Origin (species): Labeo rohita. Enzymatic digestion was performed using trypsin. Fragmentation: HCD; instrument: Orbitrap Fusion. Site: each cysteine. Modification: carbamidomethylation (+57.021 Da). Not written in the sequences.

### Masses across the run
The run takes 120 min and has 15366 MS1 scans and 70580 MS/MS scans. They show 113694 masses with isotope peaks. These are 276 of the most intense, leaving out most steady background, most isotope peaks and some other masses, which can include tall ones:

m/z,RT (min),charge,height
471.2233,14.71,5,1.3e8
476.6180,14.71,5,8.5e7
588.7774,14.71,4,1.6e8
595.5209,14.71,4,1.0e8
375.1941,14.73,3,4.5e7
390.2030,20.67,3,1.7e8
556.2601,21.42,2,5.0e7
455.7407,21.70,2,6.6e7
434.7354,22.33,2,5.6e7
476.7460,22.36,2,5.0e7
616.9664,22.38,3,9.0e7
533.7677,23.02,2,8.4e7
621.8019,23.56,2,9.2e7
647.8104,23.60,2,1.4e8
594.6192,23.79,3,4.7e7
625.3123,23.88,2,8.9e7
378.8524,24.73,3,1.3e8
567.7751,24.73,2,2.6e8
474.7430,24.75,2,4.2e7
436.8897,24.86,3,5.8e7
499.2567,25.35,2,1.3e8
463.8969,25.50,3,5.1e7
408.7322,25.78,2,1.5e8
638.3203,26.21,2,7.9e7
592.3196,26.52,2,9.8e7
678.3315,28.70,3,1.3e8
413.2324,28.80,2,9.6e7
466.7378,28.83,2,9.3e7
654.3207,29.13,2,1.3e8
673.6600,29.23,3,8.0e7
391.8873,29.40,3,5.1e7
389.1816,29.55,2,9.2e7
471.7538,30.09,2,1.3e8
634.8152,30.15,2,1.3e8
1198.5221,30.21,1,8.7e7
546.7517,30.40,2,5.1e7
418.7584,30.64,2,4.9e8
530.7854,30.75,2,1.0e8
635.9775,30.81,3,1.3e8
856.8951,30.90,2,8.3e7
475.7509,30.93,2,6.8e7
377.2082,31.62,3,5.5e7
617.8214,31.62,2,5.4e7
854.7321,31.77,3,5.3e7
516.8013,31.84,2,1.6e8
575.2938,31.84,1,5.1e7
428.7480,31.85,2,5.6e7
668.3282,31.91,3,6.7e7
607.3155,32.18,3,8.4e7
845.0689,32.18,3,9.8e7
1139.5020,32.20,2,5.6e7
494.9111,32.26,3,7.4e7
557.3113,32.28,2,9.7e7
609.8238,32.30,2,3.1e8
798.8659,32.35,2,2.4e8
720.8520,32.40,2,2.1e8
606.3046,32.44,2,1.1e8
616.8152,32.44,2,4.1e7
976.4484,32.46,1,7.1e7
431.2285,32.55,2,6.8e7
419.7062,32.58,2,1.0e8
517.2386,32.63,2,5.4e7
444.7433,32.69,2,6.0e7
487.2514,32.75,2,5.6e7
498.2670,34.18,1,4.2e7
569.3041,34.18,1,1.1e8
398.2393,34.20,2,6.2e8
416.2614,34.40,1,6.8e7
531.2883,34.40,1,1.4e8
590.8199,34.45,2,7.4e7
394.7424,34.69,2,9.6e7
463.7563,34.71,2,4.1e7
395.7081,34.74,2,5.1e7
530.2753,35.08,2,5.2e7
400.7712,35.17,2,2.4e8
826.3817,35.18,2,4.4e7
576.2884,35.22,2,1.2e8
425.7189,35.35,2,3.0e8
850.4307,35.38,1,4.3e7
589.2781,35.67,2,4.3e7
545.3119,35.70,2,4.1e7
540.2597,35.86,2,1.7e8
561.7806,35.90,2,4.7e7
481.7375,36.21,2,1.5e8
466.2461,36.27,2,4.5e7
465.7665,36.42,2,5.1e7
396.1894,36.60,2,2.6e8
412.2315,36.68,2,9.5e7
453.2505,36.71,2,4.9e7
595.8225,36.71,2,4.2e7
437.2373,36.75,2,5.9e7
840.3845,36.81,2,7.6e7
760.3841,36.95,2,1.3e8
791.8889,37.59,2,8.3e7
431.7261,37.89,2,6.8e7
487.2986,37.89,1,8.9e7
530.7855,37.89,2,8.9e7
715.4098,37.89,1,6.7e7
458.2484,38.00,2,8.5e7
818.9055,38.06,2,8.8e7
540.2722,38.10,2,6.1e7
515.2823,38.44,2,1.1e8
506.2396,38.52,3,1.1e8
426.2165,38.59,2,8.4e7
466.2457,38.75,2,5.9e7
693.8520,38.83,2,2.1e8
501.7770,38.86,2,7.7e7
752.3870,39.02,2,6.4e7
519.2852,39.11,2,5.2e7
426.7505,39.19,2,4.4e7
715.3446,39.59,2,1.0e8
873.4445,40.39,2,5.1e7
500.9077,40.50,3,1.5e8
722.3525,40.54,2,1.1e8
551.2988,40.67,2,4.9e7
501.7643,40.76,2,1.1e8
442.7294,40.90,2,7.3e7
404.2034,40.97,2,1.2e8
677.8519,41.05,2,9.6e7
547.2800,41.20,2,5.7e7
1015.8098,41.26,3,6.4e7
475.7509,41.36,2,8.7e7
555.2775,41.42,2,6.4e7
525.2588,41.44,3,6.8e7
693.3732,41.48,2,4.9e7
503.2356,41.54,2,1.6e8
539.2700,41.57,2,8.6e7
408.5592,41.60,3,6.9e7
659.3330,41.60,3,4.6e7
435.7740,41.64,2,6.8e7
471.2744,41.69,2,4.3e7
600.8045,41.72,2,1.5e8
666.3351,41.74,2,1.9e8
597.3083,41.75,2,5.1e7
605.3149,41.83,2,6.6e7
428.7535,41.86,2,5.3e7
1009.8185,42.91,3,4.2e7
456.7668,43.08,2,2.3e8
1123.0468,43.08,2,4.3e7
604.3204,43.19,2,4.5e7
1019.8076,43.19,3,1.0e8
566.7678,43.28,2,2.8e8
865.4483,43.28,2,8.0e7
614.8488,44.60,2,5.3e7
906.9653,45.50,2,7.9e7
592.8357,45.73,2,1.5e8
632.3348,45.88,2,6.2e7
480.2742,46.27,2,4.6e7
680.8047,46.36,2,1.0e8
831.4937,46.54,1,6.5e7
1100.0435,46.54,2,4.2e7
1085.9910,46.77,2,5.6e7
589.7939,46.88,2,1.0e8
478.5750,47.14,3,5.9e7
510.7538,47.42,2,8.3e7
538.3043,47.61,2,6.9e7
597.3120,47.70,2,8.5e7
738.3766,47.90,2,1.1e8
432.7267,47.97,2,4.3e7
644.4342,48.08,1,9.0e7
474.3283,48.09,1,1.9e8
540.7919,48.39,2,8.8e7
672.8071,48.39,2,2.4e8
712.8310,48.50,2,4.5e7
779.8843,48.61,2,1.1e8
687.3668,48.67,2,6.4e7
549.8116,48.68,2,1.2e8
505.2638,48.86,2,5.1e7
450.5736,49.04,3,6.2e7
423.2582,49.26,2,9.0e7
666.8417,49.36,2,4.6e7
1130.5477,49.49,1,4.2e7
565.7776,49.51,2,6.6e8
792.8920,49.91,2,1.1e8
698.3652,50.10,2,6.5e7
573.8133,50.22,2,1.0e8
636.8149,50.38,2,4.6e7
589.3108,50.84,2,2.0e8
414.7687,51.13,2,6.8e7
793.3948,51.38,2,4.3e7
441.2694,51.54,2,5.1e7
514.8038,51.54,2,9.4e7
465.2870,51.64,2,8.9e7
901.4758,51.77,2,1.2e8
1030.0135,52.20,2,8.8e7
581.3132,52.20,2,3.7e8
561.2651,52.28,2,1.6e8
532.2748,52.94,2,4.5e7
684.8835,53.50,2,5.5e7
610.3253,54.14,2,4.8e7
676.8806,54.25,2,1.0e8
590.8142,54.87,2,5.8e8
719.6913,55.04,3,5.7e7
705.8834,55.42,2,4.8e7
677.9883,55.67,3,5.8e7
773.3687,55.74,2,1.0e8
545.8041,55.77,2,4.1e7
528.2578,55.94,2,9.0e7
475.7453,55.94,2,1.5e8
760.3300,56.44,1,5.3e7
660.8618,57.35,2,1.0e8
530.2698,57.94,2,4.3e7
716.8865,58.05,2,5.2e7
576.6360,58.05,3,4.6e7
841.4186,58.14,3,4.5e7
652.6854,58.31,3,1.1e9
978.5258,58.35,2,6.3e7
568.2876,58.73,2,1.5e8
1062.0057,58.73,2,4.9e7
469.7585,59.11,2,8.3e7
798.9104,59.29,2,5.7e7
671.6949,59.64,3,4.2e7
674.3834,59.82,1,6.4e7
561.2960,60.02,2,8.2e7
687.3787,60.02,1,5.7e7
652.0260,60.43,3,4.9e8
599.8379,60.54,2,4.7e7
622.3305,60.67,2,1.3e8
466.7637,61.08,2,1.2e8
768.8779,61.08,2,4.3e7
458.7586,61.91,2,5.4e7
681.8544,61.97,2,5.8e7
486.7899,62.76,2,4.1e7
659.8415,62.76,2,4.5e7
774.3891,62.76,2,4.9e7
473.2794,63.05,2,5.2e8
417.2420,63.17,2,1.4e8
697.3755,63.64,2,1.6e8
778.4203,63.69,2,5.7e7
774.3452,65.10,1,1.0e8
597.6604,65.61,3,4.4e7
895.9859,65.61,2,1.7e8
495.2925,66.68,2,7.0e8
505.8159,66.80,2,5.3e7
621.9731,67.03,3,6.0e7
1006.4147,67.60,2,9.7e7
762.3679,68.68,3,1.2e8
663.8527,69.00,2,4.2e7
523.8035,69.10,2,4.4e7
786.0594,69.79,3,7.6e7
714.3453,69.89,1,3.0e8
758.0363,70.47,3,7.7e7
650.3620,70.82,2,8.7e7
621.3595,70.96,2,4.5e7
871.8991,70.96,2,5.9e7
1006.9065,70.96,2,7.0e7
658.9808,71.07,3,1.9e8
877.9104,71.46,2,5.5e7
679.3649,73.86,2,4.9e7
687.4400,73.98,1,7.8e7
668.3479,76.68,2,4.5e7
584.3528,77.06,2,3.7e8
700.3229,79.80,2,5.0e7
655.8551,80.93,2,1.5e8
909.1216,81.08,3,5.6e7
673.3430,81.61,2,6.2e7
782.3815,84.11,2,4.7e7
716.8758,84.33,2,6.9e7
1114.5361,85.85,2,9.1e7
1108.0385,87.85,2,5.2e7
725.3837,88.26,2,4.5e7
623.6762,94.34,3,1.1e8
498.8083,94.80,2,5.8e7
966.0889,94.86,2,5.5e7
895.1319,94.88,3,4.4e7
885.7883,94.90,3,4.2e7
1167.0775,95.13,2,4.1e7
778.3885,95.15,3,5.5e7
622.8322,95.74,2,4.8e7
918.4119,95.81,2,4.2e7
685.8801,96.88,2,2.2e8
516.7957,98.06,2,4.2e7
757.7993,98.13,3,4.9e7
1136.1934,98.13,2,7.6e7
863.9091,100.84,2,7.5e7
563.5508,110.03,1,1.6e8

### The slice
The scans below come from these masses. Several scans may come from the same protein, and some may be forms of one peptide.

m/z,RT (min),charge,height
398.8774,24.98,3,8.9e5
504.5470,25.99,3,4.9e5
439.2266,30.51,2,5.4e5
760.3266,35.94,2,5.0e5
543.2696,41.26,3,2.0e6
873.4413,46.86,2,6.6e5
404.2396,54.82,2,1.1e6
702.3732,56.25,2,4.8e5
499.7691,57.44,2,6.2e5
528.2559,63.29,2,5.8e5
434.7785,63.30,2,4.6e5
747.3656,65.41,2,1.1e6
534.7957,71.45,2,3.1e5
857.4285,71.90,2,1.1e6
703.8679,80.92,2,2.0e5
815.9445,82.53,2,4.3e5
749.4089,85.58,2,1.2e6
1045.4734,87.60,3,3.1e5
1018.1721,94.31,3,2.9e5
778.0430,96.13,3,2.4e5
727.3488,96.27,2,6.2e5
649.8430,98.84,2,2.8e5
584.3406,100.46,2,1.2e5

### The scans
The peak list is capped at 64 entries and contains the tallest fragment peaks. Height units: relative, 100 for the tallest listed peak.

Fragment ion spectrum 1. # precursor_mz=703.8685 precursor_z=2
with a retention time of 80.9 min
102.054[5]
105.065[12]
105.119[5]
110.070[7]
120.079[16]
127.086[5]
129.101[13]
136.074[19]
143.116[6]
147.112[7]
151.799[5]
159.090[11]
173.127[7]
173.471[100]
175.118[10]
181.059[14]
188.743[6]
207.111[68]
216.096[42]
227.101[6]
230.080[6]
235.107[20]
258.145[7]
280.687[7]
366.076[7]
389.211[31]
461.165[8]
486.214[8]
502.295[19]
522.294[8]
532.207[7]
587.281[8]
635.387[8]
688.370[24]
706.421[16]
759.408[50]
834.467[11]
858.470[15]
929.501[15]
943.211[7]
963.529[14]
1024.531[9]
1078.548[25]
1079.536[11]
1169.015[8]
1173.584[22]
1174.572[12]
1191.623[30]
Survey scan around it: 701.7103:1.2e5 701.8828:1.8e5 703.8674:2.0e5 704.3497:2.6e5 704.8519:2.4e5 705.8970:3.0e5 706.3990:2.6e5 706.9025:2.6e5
Assignments: 175.118 = y1, 522.294 = y4, 635.387 = y5, 706.421 = y6, 834.467 = y7, 963.529 = y8, 1078.548 = y9, 1191.623 = y10, 216.096 = b2, 486.214 = internal QLDE, 102.054 = immonium E, 120.079 = immonium F
First choice: SQLDEQALSLFR, 0.99

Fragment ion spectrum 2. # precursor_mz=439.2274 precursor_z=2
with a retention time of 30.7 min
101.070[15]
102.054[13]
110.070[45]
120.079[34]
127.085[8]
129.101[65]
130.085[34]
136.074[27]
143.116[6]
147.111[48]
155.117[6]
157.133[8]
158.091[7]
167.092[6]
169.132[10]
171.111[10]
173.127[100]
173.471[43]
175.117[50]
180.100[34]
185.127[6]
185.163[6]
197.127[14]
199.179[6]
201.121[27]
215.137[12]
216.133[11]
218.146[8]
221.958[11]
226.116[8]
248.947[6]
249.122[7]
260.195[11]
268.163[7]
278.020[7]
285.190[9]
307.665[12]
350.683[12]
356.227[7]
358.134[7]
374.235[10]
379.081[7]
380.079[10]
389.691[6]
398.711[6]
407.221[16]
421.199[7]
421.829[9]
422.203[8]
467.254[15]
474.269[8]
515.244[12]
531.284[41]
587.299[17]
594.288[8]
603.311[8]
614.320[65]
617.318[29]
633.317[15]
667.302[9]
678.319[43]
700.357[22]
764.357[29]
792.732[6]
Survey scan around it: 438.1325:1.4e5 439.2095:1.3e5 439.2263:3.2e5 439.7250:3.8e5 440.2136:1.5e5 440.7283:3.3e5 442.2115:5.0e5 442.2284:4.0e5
Assignments: none
First choice: unknown

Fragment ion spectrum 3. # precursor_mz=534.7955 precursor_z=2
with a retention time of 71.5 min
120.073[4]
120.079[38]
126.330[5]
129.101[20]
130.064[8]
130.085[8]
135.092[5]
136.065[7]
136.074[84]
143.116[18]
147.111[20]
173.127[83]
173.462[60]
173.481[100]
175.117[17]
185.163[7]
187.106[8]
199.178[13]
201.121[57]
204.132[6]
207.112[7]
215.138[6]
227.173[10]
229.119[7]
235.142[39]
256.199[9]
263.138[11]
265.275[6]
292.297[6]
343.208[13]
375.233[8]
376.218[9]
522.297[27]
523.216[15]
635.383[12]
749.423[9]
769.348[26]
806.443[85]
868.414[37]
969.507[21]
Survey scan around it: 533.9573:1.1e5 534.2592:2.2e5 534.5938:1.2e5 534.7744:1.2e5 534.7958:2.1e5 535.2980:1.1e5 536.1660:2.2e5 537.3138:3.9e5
Assignments: 175.117 = y1, 375.233 = y3, 522.297 = y4, 635.383 = y5, 749.423 = y6, 806.443 = y7, 969.507 = y8, 263.138 = b2, 235.142 = a2, 120.079 = immonium F, 136.074 = immonium Y
First choice: VYGNIFSLR, 0.99

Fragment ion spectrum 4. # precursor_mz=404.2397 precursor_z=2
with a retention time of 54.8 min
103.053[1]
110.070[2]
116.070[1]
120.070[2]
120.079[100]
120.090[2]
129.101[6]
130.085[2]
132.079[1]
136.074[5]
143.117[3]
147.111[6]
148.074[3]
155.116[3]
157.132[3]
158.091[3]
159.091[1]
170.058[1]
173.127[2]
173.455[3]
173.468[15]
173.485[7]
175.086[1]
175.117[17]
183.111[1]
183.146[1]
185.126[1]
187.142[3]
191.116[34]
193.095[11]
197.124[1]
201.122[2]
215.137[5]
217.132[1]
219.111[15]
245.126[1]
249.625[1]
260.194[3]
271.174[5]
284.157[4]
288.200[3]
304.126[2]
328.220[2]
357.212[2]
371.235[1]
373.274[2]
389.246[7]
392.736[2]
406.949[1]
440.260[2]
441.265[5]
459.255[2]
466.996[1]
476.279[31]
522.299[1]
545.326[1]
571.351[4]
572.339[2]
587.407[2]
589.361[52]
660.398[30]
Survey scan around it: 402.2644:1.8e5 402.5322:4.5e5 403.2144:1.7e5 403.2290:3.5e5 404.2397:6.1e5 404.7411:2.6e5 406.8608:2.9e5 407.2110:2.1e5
Assignments: 175.117 = y1, 288.200 = y2, 389.246 = y3, 476.279 = y4, 589.361 = y5, 660.398 = y6, 219.111 = b2, 158.091 = y1-NH3, 271.174 = y2-NH3, 371.235 = y3-H2O, 459.255 = y4-NH3, 571.351 = y5-H2O, 572.339 = y5-NH3, 191.116 = a2, 157.132 = internal AL-CO, 173.127 = internal LS-CO, 183.111 = internal LS-H2O, 185.126 = internal AL, 187.142 = internal TL-CO, 201.122 = internal LS, 215.137 = internal TL, 120.079 = immonium F
First choice: FALSTLR, 0.99

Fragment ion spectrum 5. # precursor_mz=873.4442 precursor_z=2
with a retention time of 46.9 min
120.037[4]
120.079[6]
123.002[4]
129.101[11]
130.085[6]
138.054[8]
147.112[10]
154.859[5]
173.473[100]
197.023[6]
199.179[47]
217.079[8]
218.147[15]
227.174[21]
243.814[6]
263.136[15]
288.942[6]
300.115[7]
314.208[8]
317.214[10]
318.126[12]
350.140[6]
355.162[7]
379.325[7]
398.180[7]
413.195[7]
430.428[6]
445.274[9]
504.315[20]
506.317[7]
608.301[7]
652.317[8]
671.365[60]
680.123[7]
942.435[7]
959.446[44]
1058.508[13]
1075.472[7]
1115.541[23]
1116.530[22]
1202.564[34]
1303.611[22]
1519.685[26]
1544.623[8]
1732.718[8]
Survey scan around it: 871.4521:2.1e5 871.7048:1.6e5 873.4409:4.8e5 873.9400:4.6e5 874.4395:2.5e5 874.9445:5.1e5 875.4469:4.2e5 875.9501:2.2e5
Assignments: 147.112 = y1, 218.147 = y2, 317.214 = y3, 445.274 = y4, 671.365 = y6, 959.446 = y8, 1058.508 = y9, 1115.541 = y10, 1202.564 = y11, 1303.611 = y12, 652.317 = y12 2+, 1519.685 = y14, 227.174 = b2, 314.208 = b3, 129.101 = y1-H2O, 130.085 = y1-NH3, 942.435 = y8-NH3, 199.179 = a2, 217.079 = internal SE, 300.115 = internal SET-H2O, 318.126 = internal SET
First choice: LISETSGVCQPEQVAK, 0.99

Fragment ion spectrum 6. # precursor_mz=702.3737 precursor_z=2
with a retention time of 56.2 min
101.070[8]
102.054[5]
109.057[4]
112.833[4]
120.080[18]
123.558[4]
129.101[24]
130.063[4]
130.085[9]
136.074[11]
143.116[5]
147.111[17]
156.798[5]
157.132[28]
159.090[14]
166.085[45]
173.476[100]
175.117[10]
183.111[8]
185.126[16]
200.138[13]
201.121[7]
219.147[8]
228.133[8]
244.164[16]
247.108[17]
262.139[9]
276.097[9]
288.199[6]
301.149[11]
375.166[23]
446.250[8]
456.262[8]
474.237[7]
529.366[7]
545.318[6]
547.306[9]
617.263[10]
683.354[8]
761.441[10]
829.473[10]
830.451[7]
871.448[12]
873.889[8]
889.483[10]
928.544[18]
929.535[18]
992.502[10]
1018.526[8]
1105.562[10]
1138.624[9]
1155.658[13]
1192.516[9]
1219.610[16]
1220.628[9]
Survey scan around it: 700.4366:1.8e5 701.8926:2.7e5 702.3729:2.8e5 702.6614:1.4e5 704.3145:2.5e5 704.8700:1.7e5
Assignments: 147.111 = y1, 262.139 = y2, 446.250 = y4, 547.306 = y5, 761.441 = y7, 889.483 = y8, 1018.526 = y9, 1105.562 = y10, 1219.610 = y11, 185.126 = b2, 129.101 = y1-H2O, 130.085 = y1-NH3, 157.132 = a2, 101.070 = immonium Q, 102.054 = immonium E
First choice: ALNSEQLTTLADK, 0.99
Likely co-fragmented peptide: VM[Oxidation]QVVNADAIVVK, charge 2, m/z 701.39; its peaks: 247.108 = b2, 375.166 = b3, 474.237 = b4, 529.366 = y5, 829.473 = y8, 928.544 = y9, 1155.658 = y11

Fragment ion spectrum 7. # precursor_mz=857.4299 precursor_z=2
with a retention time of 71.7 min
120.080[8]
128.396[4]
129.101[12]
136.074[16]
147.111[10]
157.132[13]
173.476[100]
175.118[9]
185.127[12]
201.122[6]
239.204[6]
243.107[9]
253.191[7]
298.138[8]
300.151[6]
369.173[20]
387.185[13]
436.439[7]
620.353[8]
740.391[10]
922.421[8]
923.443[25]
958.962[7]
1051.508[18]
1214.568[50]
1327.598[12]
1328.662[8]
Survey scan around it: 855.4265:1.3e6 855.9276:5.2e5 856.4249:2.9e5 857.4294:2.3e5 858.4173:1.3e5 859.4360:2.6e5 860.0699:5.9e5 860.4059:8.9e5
Assignments: 175.118 = y1, 620.353 = y5, 923.443 = y8, 1051.508 = y9, 1214.568 = y10, 185.127 = b2, 300.151 = b3, 387.185 = b4, 369.173 = b4-H2O, 157.132 = a2, 201.122 = internal SI, 120.080 = immonium F, 136.074 = immonium Y
First choice: AIDSIYQSTDFQGIR, 0.99

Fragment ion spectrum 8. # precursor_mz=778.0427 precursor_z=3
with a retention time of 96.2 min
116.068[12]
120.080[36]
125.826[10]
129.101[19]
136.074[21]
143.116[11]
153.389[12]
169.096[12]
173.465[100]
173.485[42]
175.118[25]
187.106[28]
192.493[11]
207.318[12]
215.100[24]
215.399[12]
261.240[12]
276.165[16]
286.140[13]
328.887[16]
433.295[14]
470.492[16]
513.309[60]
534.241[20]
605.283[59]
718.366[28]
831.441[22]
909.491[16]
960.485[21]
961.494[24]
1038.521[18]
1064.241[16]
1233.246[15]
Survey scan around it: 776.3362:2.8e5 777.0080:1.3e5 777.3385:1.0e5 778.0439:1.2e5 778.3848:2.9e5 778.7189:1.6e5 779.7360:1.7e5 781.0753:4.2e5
Assignments: none
First choice: none found

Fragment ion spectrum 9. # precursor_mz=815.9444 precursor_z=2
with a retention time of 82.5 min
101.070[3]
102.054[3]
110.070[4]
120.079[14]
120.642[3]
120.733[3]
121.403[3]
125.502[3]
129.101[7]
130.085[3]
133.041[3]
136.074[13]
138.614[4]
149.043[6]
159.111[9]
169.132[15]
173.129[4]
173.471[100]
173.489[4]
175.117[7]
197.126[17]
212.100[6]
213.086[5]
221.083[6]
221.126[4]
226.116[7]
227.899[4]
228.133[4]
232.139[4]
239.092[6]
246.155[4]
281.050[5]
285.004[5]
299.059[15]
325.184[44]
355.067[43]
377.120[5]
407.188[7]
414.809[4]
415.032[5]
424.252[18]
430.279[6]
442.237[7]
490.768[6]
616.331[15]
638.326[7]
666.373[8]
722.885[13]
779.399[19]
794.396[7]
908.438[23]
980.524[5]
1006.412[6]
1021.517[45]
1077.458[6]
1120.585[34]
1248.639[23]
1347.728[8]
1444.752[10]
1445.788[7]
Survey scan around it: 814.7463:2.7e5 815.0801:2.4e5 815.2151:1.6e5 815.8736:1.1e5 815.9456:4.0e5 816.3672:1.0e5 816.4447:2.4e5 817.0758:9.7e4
Assignments: 175.117 = y1, 246.155 = y2, 430.279 = y4, 616.331 = y6, 779.399 = y7, 908.438 = y8, 1021.517 = y9, 1120.585 = y10, 1248.639 = y11, 1347.728 = y12, 1444.752 = y13, 722.885 = y13 2+, 159.111 = a2, 325.184 = internal PVQ, 424.252 = internal VPVQ, 666.373 = internal PVQVLE, 101.070 = immonium Q, 102.054 = immonium E, 136.074 = immonium Y
First choice: SVPVQVLEYGEAIAR, 0.99

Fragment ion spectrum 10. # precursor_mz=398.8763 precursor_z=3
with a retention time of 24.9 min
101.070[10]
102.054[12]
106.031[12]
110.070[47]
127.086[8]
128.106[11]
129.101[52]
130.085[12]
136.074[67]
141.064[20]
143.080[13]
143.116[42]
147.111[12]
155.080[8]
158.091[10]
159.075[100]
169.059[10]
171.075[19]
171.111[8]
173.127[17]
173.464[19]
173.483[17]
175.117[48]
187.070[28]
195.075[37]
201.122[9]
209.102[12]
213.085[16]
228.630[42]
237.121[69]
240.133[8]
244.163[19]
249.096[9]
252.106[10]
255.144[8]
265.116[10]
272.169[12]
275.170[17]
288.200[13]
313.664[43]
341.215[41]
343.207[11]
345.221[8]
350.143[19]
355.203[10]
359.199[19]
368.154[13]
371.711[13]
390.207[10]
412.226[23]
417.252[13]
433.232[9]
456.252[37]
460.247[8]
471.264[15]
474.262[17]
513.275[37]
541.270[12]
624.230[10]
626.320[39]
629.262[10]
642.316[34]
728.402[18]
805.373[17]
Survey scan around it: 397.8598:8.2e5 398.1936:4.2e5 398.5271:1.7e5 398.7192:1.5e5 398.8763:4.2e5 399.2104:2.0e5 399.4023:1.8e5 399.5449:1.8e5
Assignments: 175.117 = y1, 272.169 = y2, 343.207 = y3, 471.264 = y4, 728.402 = y7, 433.232 = y8 2+, 541.270 = y10 2+, 201.122 = b2, 158.091 = y1-NH3, 255.144 = y2-NH3, 173.127 = a2, 101.070 = immonium Q, 102.054 = immonium E, 110.070 = immonium H
First choice: LSEHSAVQAPR, 0.90

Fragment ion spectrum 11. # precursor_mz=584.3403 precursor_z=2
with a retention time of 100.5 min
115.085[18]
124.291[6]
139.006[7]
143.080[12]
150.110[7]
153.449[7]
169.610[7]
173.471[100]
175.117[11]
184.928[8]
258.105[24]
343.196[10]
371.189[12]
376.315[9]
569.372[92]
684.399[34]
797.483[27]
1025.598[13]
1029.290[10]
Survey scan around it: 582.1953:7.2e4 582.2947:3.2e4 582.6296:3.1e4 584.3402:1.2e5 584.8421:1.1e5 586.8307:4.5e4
Assignments: 175.117 = y1, 569.372 = y5, 684.399 = y6, 797.483 = y7, 1025.598 = y9, 143.080 = b1, 258.105 = b2, 371.189 = b3, 115.085 = a1, 343.196 = a3
First choice: [Carbamyl]-VDILDPALLR, 0.85; alternatively something else, 0.15

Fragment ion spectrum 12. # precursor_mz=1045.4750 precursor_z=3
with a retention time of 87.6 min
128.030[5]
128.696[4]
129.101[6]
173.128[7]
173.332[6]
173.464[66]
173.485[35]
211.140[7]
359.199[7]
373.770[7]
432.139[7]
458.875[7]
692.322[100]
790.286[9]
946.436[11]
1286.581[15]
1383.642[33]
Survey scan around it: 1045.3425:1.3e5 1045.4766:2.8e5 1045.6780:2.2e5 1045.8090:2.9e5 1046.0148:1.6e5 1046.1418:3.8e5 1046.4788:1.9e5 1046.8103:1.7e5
Assignments: 359.199 = y3, 946.436 = y9, 1286.581 = y12, 1383.642 = y13, 692.322 = y13 2+, 432.139 = b4, 790.286 = b7-NH3
First choice: DNSDFDLLTVSETANEPPQDEGSSLNSPR, 0.60; alternatively something else, 0.40

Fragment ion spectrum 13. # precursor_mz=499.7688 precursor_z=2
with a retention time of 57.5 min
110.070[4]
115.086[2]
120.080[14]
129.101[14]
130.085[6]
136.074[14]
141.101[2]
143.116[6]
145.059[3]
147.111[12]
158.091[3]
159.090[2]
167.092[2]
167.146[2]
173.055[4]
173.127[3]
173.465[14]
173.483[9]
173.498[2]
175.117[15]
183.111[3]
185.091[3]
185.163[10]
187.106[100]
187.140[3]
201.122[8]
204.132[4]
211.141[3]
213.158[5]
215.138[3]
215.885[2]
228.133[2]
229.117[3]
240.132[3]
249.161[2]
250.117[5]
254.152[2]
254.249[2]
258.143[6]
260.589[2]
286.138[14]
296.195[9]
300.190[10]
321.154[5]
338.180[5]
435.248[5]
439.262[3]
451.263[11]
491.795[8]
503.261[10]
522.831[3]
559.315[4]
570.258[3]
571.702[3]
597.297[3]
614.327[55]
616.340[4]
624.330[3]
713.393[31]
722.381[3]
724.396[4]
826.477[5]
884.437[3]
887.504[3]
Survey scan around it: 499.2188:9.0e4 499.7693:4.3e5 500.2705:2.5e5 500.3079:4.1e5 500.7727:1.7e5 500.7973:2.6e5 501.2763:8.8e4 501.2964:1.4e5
Assignments: 175.117 = y1, 338.180 = y2, 451.263 = y3, 614.327 = y4, 713.393 = y5, 826.477 = y6, 173.055 = b2, 286.138 = b3, 158.091 = y1-NH3, 321.154 = y2-NH3, 597.297 = y4-NH3, 145.059 = a2, 258.143 = a3, 136.074 = immonium Y
First choice: GDIVYIYR, 0.99

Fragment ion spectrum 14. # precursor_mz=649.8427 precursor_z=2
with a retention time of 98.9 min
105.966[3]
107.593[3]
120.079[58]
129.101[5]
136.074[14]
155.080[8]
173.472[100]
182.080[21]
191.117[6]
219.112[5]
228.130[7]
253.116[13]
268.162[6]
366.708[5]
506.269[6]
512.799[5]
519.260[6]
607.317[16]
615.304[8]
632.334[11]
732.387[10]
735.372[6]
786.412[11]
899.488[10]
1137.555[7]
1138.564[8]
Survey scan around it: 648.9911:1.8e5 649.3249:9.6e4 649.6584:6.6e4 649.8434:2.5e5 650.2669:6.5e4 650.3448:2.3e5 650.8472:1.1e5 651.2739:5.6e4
Assignments: 182.080 = y1, 253.116 = y2, 228.130 = b2, 519.260 = b4, 632.334 = b5, 786.412 = b7, 899.488 = b8, 615.304 = b5-NH3, 155.080 = internal PG, 191.117 = internal FA-CO, 219.112 = internal FA, 268.162 = internal LPG, 120.079 = immonium F, 136.074 = immonium Y
First choice: QVYQLPGLFAY, 0.99

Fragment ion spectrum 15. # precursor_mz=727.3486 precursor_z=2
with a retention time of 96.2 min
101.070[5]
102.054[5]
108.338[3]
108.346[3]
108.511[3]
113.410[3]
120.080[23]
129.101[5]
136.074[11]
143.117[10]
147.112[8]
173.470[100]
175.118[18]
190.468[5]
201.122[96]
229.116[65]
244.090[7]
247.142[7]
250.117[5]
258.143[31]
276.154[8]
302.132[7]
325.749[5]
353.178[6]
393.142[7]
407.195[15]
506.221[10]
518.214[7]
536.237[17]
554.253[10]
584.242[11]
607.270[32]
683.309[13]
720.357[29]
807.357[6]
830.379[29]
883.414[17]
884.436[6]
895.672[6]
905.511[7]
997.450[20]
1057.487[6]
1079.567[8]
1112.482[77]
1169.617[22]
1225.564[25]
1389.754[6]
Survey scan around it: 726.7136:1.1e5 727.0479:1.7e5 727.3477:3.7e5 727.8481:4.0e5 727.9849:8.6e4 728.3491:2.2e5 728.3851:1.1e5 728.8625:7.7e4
Assignments: 147.112 = y1, 276.154 = y2, 407.195 = y3, 536.237 = y4, 607.270 = y5, 720.357 = y6, 883.414 = y7, 997.450 = y8, 1112.482 = y9, 1225.564 = y10, 229.116 = b2, 129.101 = y1-H2O, 258.143 = y2-H2O, 830.379 = b7-NH3, 201.122 = a2, 506.221 = internal IDNY, 102.054 = immonium E, 136.074 = immonium Y
First choice: DLIDNYLAEMEK, 0.99

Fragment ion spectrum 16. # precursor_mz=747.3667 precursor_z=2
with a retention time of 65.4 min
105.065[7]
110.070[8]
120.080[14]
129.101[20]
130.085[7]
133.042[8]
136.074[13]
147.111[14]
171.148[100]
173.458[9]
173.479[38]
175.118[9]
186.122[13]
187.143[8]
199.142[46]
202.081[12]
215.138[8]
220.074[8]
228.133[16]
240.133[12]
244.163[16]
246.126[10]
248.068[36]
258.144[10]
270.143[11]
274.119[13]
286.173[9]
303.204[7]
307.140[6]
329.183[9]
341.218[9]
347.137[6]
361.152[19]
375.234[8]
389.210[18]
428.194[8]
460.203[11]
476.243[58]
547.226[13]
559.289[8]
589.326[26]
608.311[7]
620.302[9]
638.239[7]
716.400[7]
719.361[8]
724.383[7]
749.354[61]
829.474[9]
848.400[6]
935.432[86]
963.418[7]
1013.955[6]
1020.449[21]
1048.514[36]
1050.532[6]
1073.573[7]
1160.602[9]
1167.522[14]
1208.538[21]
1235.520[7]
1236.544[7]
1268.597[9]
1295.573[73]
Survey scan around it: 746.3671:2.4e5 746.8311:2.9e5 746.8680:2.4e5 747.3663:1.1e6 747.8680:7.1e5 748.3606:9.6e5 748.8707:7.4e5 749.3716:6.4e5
Assignments: 147.111 = y1, 389.210 = y3, 476.243 = y4, 589.326 = y5, 749.354 = y6, 935.432 = y7, 1048.514 = y8, 1208.538 = y9, 1295.573 = y10, 199.142 = b2, 286.173 = b3, 559.289 = b5, 129.101 = y1-H2O, 130.085 = y1-NH3, 258.144 = y2-NH3, 428.194 = b4-H2O, 171.148 = a2, 202.081 = internal SN, 220.074 = internal SC-CO, 246.126 = internal CL-CO, 248.068 = internal SC, 274.119 = internal CL, 347.137 = internal VSC, 361.152 = internal SCL, 547.226 = internal SCLW, 133.042 = immonium C(cam)
First choice: VVSCLWCISNQK, 0.99

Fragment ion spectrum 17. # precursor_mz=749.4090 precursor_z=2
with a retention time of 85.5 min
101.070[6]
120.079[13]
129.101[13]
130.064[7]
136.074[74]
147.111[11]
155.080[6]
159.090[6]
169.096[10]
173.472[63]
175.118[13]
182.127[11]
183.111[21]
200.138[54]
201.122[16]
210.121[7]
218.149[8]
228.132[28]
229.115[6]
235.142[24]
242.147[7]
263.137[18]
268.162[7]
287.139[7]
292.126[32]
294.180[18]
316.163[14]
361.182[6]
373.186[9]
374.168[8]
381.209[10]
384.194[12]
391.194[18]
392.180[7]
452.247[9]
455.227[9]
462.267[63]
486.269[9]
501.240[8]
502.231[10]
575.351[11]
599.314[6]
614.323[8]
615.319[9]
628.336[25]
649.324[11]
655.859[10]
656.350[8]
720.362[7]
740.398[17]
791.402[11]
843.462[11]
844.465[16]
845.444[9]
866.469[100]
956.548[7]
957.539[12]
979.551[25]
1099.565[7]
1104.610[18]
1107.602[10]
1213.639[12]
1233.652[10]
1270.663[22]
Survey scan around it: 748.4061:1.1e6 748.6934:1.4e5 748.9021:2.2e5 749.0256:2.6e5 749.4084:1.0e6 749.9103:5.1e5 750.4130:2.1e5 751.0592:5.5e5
Against scan 14, this peptide measures about 199.13 Da heavier. Recurring here: scan 14's b2. Moved by the same mass: that scan's y1 to 381.209 (y3 here), y2 to 452.247 (y4 here).
Assignments: 147.111 = y1, 218.149 = y2, 381.209 = y3, 452.247 = y4, 599.314 = y5, 866.469 = y8, 979.551 = y9, 1107.602 = y10, 1270.663 = y11, 228.132 = b2, 391.194 = b3, 129.101 = y1-H2O, 201.122 = y2-NH3, 210.121 = b2-H2O, 373.186 = b3-H2O, 374.168 = b3-NH3, 501.240 = b4-H2O, 614.323 = b5-H2O, 101.070 = a1, 200.138 = a2, 740.398 = p-H2O 2+, 155.080 = internal PG, 235.142 = internal VY-CO, 242.147 = internal QL, 263.137 = internal VY, 268.162 = internal LPG, 292.126 = internal YQ, 486.269 = internal PGLFA, 649.324 = internal PGLFAY, 120.079 = immonium F, 136.074 = immonium Y
First choice: QVYQLPGLFAYAK, 0.99
Likely co-fragmented peptide: DLYANNVLSGGTTM[Oxidation]YPGIADR, charge 3, m/z 748.69; its peaks: 175.118 = y1, 229.115 = b2, 361.182 = y3, 392.180 = b3, 628.336 = y6, 791.402 = y7

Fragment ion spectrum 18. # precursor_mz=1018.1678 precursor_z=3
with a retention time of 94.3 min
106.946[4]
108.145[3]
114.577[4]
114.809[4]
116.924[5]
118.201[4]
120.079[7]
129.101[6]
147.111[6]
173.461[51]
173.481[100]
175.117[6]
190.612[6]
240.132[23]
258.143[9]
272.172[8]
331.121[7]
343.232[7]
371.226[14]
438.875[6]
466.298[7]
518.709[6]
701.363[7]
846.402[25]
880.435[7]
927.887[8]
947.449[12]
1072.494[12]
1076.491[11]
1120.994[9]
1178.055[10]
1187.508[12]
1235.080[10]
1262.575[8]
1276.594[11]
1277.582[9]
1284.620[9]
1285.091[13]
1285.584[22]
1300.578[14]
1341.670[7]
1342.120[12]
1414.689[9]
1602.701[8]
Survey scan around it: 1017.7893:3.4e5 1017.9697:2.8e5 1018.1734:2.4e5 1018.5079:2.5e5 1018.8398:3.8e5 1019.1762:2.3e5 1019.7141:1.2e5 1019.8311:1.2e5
Assignments: 175.117 = y1, 272.172 = y2, 846.402 = y7, 947.449 = y8, 1076.491 = y9, 1262.575 = y10, 1602.701 = y13, 927.887 = y15 2+, 1120.994 = y19 2+, 1285.091 = y22 2+, 258.143 = b3, 371.226 = b4, 240.132 = b3-H2O, 466.298 = b5-H2O, 343.232 = a4, 120.079 = immonium F, 1285.584 = y22 2+ M+1
First choice: GTVLLTNLSSVLHDPNEWETPDTFNPR, 0.90

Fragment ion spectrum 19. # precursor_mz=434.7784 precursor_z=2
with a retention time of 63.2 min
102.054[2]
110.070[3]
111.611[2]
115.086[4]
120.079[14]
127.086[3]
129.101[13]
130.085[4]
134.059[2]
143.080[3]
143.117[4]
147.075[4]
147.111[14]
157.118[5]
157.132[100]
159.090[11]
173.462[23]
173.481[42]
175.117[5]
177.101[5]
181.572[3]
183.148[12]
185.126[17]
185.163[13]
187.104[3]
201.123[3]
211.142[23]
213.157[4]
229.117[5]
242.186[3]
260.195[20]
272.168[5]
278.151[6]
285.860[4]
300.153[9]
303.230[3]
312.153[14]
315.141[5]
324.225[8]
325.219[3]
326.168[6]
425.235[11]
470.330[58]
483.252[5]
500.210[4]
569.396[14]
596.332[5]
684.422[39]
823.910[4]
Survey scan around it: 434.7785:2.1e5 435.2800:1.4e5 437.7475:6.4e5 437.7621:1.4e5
Assignments: 147.111 = y1, 260.195 = y2, 470.330 = y4, 569.396 = y5, 684.422 = y6, 185.126 = b2, 300.153 = b3, 129.101 = y1-H2O, 130.085 = y1-NH3, 242.186 = y2-H2O, 157.132 = a2, 183.148 = internal PL-CO, 201.123 = internal ID-CO, 211.142 = internal PL, 229.117 = internal ID, 312.153 = internal DVP, 324.225 = internal PLI, 425.235 = internal IDVP
First choice: AIDVPLIK, 0.98

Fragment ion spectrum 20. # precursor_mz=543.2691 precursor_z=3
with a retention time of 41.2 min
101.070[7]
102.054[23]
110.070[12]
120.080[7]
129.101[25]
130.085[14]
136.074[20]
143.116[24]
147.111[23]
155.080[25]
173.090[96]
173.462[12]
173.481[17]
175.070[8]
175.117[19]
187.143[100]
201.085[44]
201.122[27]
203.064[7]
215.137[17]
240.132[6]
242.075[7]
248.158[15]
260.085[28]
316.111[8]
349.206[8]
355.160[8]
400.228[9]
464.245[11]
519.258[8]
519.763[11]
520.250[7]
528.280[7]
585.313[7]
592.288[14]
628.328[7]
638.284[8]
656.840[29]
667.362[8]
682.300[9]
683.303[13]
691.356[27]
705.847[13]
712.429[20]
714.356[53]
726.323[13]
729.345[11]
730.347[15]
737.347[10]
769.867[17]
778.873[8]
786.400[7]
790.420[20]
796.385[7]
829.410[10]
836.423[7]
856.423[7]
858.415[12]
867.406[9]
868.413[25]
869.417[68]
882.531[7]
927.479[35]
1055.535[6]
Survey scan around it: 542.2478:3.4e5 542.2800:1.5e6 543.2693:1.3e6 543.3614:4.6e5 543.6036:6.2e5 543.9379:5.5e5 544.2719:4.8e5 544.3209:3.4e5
Assignments: 147.111 = y1, 248.158 = y2, 349.206 = y3, 592.288 = y5, 691.356 = y6, 790.420 = y7, 927.479 = y8, 464.245 = y8 2+, 1055.535 = y9, 628.328 = y11 2+, 656.840 = y12 2+, 714.356 = y13 2+, 778.873 = y14 2+, 201.085 = b2, 316.111 = b3, 129.101 = y1-H2O, 130.085 = y1-NH3, 519.763 = y9-NH3 2+, 705.847 = y13-NH3 2+, 769.867 = y14-H2O 2+, 682.300 = b13-NH3 2+, 173.090 = a2, 201.122 = internal SL, 242.075 = internal DGS-H2O, 260.085 = internal DGS, 101.070 = immonium Q, 102.054 = immonium E, 110.070 = immonium H
First choice: AEDGSLQHVVNETTK, 0.99

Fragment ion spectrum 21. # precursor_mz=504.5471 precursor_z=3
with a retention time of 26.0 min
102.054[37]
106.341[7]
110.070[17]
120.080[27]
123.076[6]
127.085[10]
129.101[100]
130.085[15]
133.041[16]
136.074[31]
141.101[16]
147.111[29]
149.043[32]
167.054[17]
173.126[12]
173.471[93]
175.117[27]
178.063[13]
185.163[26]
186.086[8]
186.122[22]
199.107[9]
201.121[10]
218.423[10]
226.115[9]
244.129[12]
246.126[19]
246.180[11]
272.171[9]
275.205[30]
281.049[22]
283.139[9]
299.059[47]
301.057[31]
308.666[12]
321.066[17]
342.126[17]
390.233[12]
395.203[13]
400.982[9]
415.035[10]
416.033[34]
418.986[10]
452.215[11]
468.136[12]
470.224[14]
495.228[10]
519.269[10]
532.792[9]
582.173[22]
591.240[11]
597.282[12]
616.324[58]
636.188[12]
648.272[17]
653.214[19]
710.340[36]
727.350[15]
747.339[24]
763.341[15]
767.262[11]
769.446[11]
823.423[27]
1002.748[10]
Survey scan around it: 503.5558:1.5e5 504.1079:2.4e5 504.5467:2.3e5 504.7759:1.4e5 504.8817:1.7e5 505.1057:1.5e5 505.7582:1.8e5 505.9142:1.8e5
Assignments: 147.111 = y1, 275.205 = y2, 390.233 = y3, 519.269 = y4, 616.324 = y5, 308.666 = y5 2+, 321.066 = b2, 468.136 = b3, 582.173 = b4, 653.214 = b5, 767.262 = b6, 129.101 = y1-H2O, 130.085 = y1-NH3, 727.350 = y6-H2O, 636.188 = b5-NH3, 133.041 = a1, 342.126 = internal PED, 102.054 = immonium E, 120.080 = immonium F
First choice: CCFNANEPEDKK, 0.99

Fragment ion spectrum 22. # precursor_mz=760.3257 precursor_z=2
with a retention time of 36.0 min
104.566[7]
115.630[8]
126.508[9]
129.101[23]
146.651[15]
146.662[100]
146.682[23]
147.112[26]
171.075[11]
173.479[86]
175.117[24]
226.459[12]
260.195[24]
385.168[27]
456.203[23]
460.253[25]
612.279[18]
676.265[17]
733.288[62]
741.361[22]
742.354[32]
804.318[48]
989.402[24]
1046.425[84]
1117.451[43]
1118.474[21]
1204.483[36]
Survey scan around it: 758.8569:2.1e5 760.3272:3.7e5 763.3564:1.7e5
Assignments: 175.117 = y1, 676.265 = y5, 733.288 = y6, 804.318 = y7, 989.402 = y9, 1046.425 = y10, 1117.451 = y11, 1204.483 = y12, 385.168 = b4-H2O, 456.203 = b5-H2O
First choice: DSLSAGGQAGPECDR, 0.99

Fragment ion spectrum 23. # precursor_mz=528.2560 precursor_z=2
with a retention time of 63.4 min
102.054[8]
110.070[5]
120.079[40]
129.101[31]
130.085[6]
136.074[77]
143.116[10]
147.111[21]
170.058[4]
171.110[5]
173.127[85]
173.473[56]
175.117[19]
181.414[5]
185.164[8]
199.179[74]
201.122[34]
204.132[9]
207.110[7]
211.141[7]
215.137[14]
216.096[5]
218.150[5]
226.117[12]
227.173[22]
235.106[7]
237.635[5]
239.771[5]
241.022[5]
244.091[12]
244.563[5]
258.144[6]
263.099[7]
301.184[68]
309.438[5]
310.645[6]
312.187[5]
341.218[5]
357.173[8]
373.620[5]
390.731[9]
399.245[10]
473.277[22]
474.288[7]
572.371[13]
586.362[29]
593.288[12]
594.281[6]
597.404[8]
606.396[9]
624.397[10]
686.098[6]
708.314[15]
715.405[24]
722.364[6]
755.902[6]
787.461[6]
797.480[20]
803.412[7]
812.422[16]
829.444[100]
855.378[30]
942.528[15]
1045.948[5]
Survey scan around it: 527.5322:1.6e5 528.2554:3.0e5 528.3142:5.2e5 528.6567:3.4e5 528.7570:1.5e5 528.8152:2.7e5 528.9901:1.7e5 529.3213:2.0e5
Assignments: 147.111 = y1, 204.132 = y2, 301.184 = y3, 593.288 = y5, 708.314 = y6, 855.378 = y7, 201.122 = b2, 129.101 = y1-H2O, 130.085 = y1-NH3, 173.127 = a2, 102.054 = immonium E, 120.079 = immonium F, 136.074 = immonium Y
First choice: SIFDYEPGK, 0.99

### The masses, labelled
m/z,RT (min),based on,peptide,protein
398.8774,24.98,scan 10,LSEHSAVQAPR,Sorbin and SH3 domain-containing 1-like isoform X1 (A0A498N6L4)
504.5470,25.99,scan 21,CCFNANEPEDKK,Disintegrin and metalloproteinase domain-containing protein 10 (A0A498LCA1)
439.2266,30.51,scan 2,unknown,-
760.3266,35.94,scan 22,DSLSAGGQAGPECDR,Sorbin and SH3 domain-containing 1-like isoform X1 (A0A498N6L4)
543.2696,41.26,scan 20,AEDGSLQHVVNETTK,26S proteasome regulatory subunit 6A (A0ABQ8MI62)
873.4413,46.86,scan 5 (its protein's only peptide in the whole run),LISETSGVCQPEQVAK,3-dehydrosphinganine reductase (A0A498N094) (rests on one peptide)
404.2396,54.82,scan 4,FALSTLR,Cytochrome P450 2J2-like protein (A0A498MRP4)
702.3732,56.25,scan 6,ALNSEQLTTLADK,Signal transducer and activator of transcription 1 (A0ABQ8MDZ8)
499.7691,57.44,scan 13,GDIVYIYR,Sorbin and SH3 domain-containing 1-like isoform X1 (A0A498N6L4)
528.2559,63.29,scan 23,SIFDYEPGK,Sorbin and SH3 domain-containing 1-like isoform X1 (A0A498N6L4)
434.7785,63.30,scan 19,AIDVPLIK,Pre-mRNA-processing-splicing factor 8 (A0A498LH59)
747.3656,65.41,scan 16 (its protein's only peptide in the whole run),VVSCLWCISNQK,Unconventional myosin-X-like protein (A0A498N4U9) (rests on one peptide)
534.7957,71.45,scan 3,VYGNIFSLR,Cytochrome P450 2J2-like protein (A0A498MRP4)
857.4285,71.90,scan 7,AIDSIYQSTDFQGIR,Disintegrin and metalloproteinase domain-containing protein 10 (A0A498LCA1)
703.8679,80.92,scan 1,SQLDEQALSLFR,Signal transducer and activator of transcription 1 (A0ABQ8MDZ8)
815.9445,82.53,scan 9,SVPVQVLEYGEAIAR,Sorbin and SH3 domain-containing 1-like isoform X1 (A0A498N6L4)
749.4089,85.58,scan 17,QVYQLPGLFAYAK,26S proteasome regulatory subunit 6A (A0ABQ8MI62)
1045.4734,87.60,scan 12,DNSDFDLLTVSETANEPPQDEGSSLNSPR (uncertain),"EIF3D, if the peptide is right"
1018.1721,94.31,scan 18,GTVLLTNLSSVLHDPNEWETPDTFNPR,Cytochrome P450 2J2-like protein (A0A498MRP4)
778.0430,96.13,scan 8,unknown,-
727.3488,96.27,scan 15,DLIDNYLAEMEK,Cytochrome P450 2J2-like protein (A0A498MRP4)
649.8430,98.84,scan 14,QVYQLPGLFAY,26S proteasome regulatory subunit 6A (A0ABQ8MI62)
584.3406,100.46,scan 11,[Carbamyl]-VDILDPALLR,26S proteasome regulatory subunit 6A (A0ABQ8MI62)

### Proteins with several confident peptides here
- Scans 1 and 6: 2 peptides of Signal transducer and activator of transcription 1 (H4Q32_008497, A0ABQ8MDZ8). These scans cover residues 1069-1080 and 1271-1283 of its 2595 residues.
- Scans 3, 4, 15 and 18: 4 peptides of Cytochrome P450 2J2-like protein (ROHU_022302, A0A498MRP4). These scans cover residues 65-73, 1595-1606, 2725-2751 and 3349-3355 of its 3711 residues.
- Scans 7 and 21: 2 peptides of Disintegrin and metalloproteinase domain-containing protein 10 (ROHU_034145, A0A498LCA1). These scans cover residues 246-260 and 477-488 of its 675 residues.
- Scans 9, 10, 13, 22 and 23: 5 peptides of Sorbin and SH3 domain-containing 1-like isoform X1 (ROHU_036382, A0A498N6L4). These scans cover residues 853-863, 976-984, 1052-1066, 1620-1627 and 1664-1678 of its 2093 residues.
- Scans 11, 14, 17 and 20: 4 peptides of 26S proteasome regulatory subunit 6A (H4Q32_001436, A0ABQ8MI62). These scans cover residues 36-48, 98-112 and 578-587 of its 681 residues.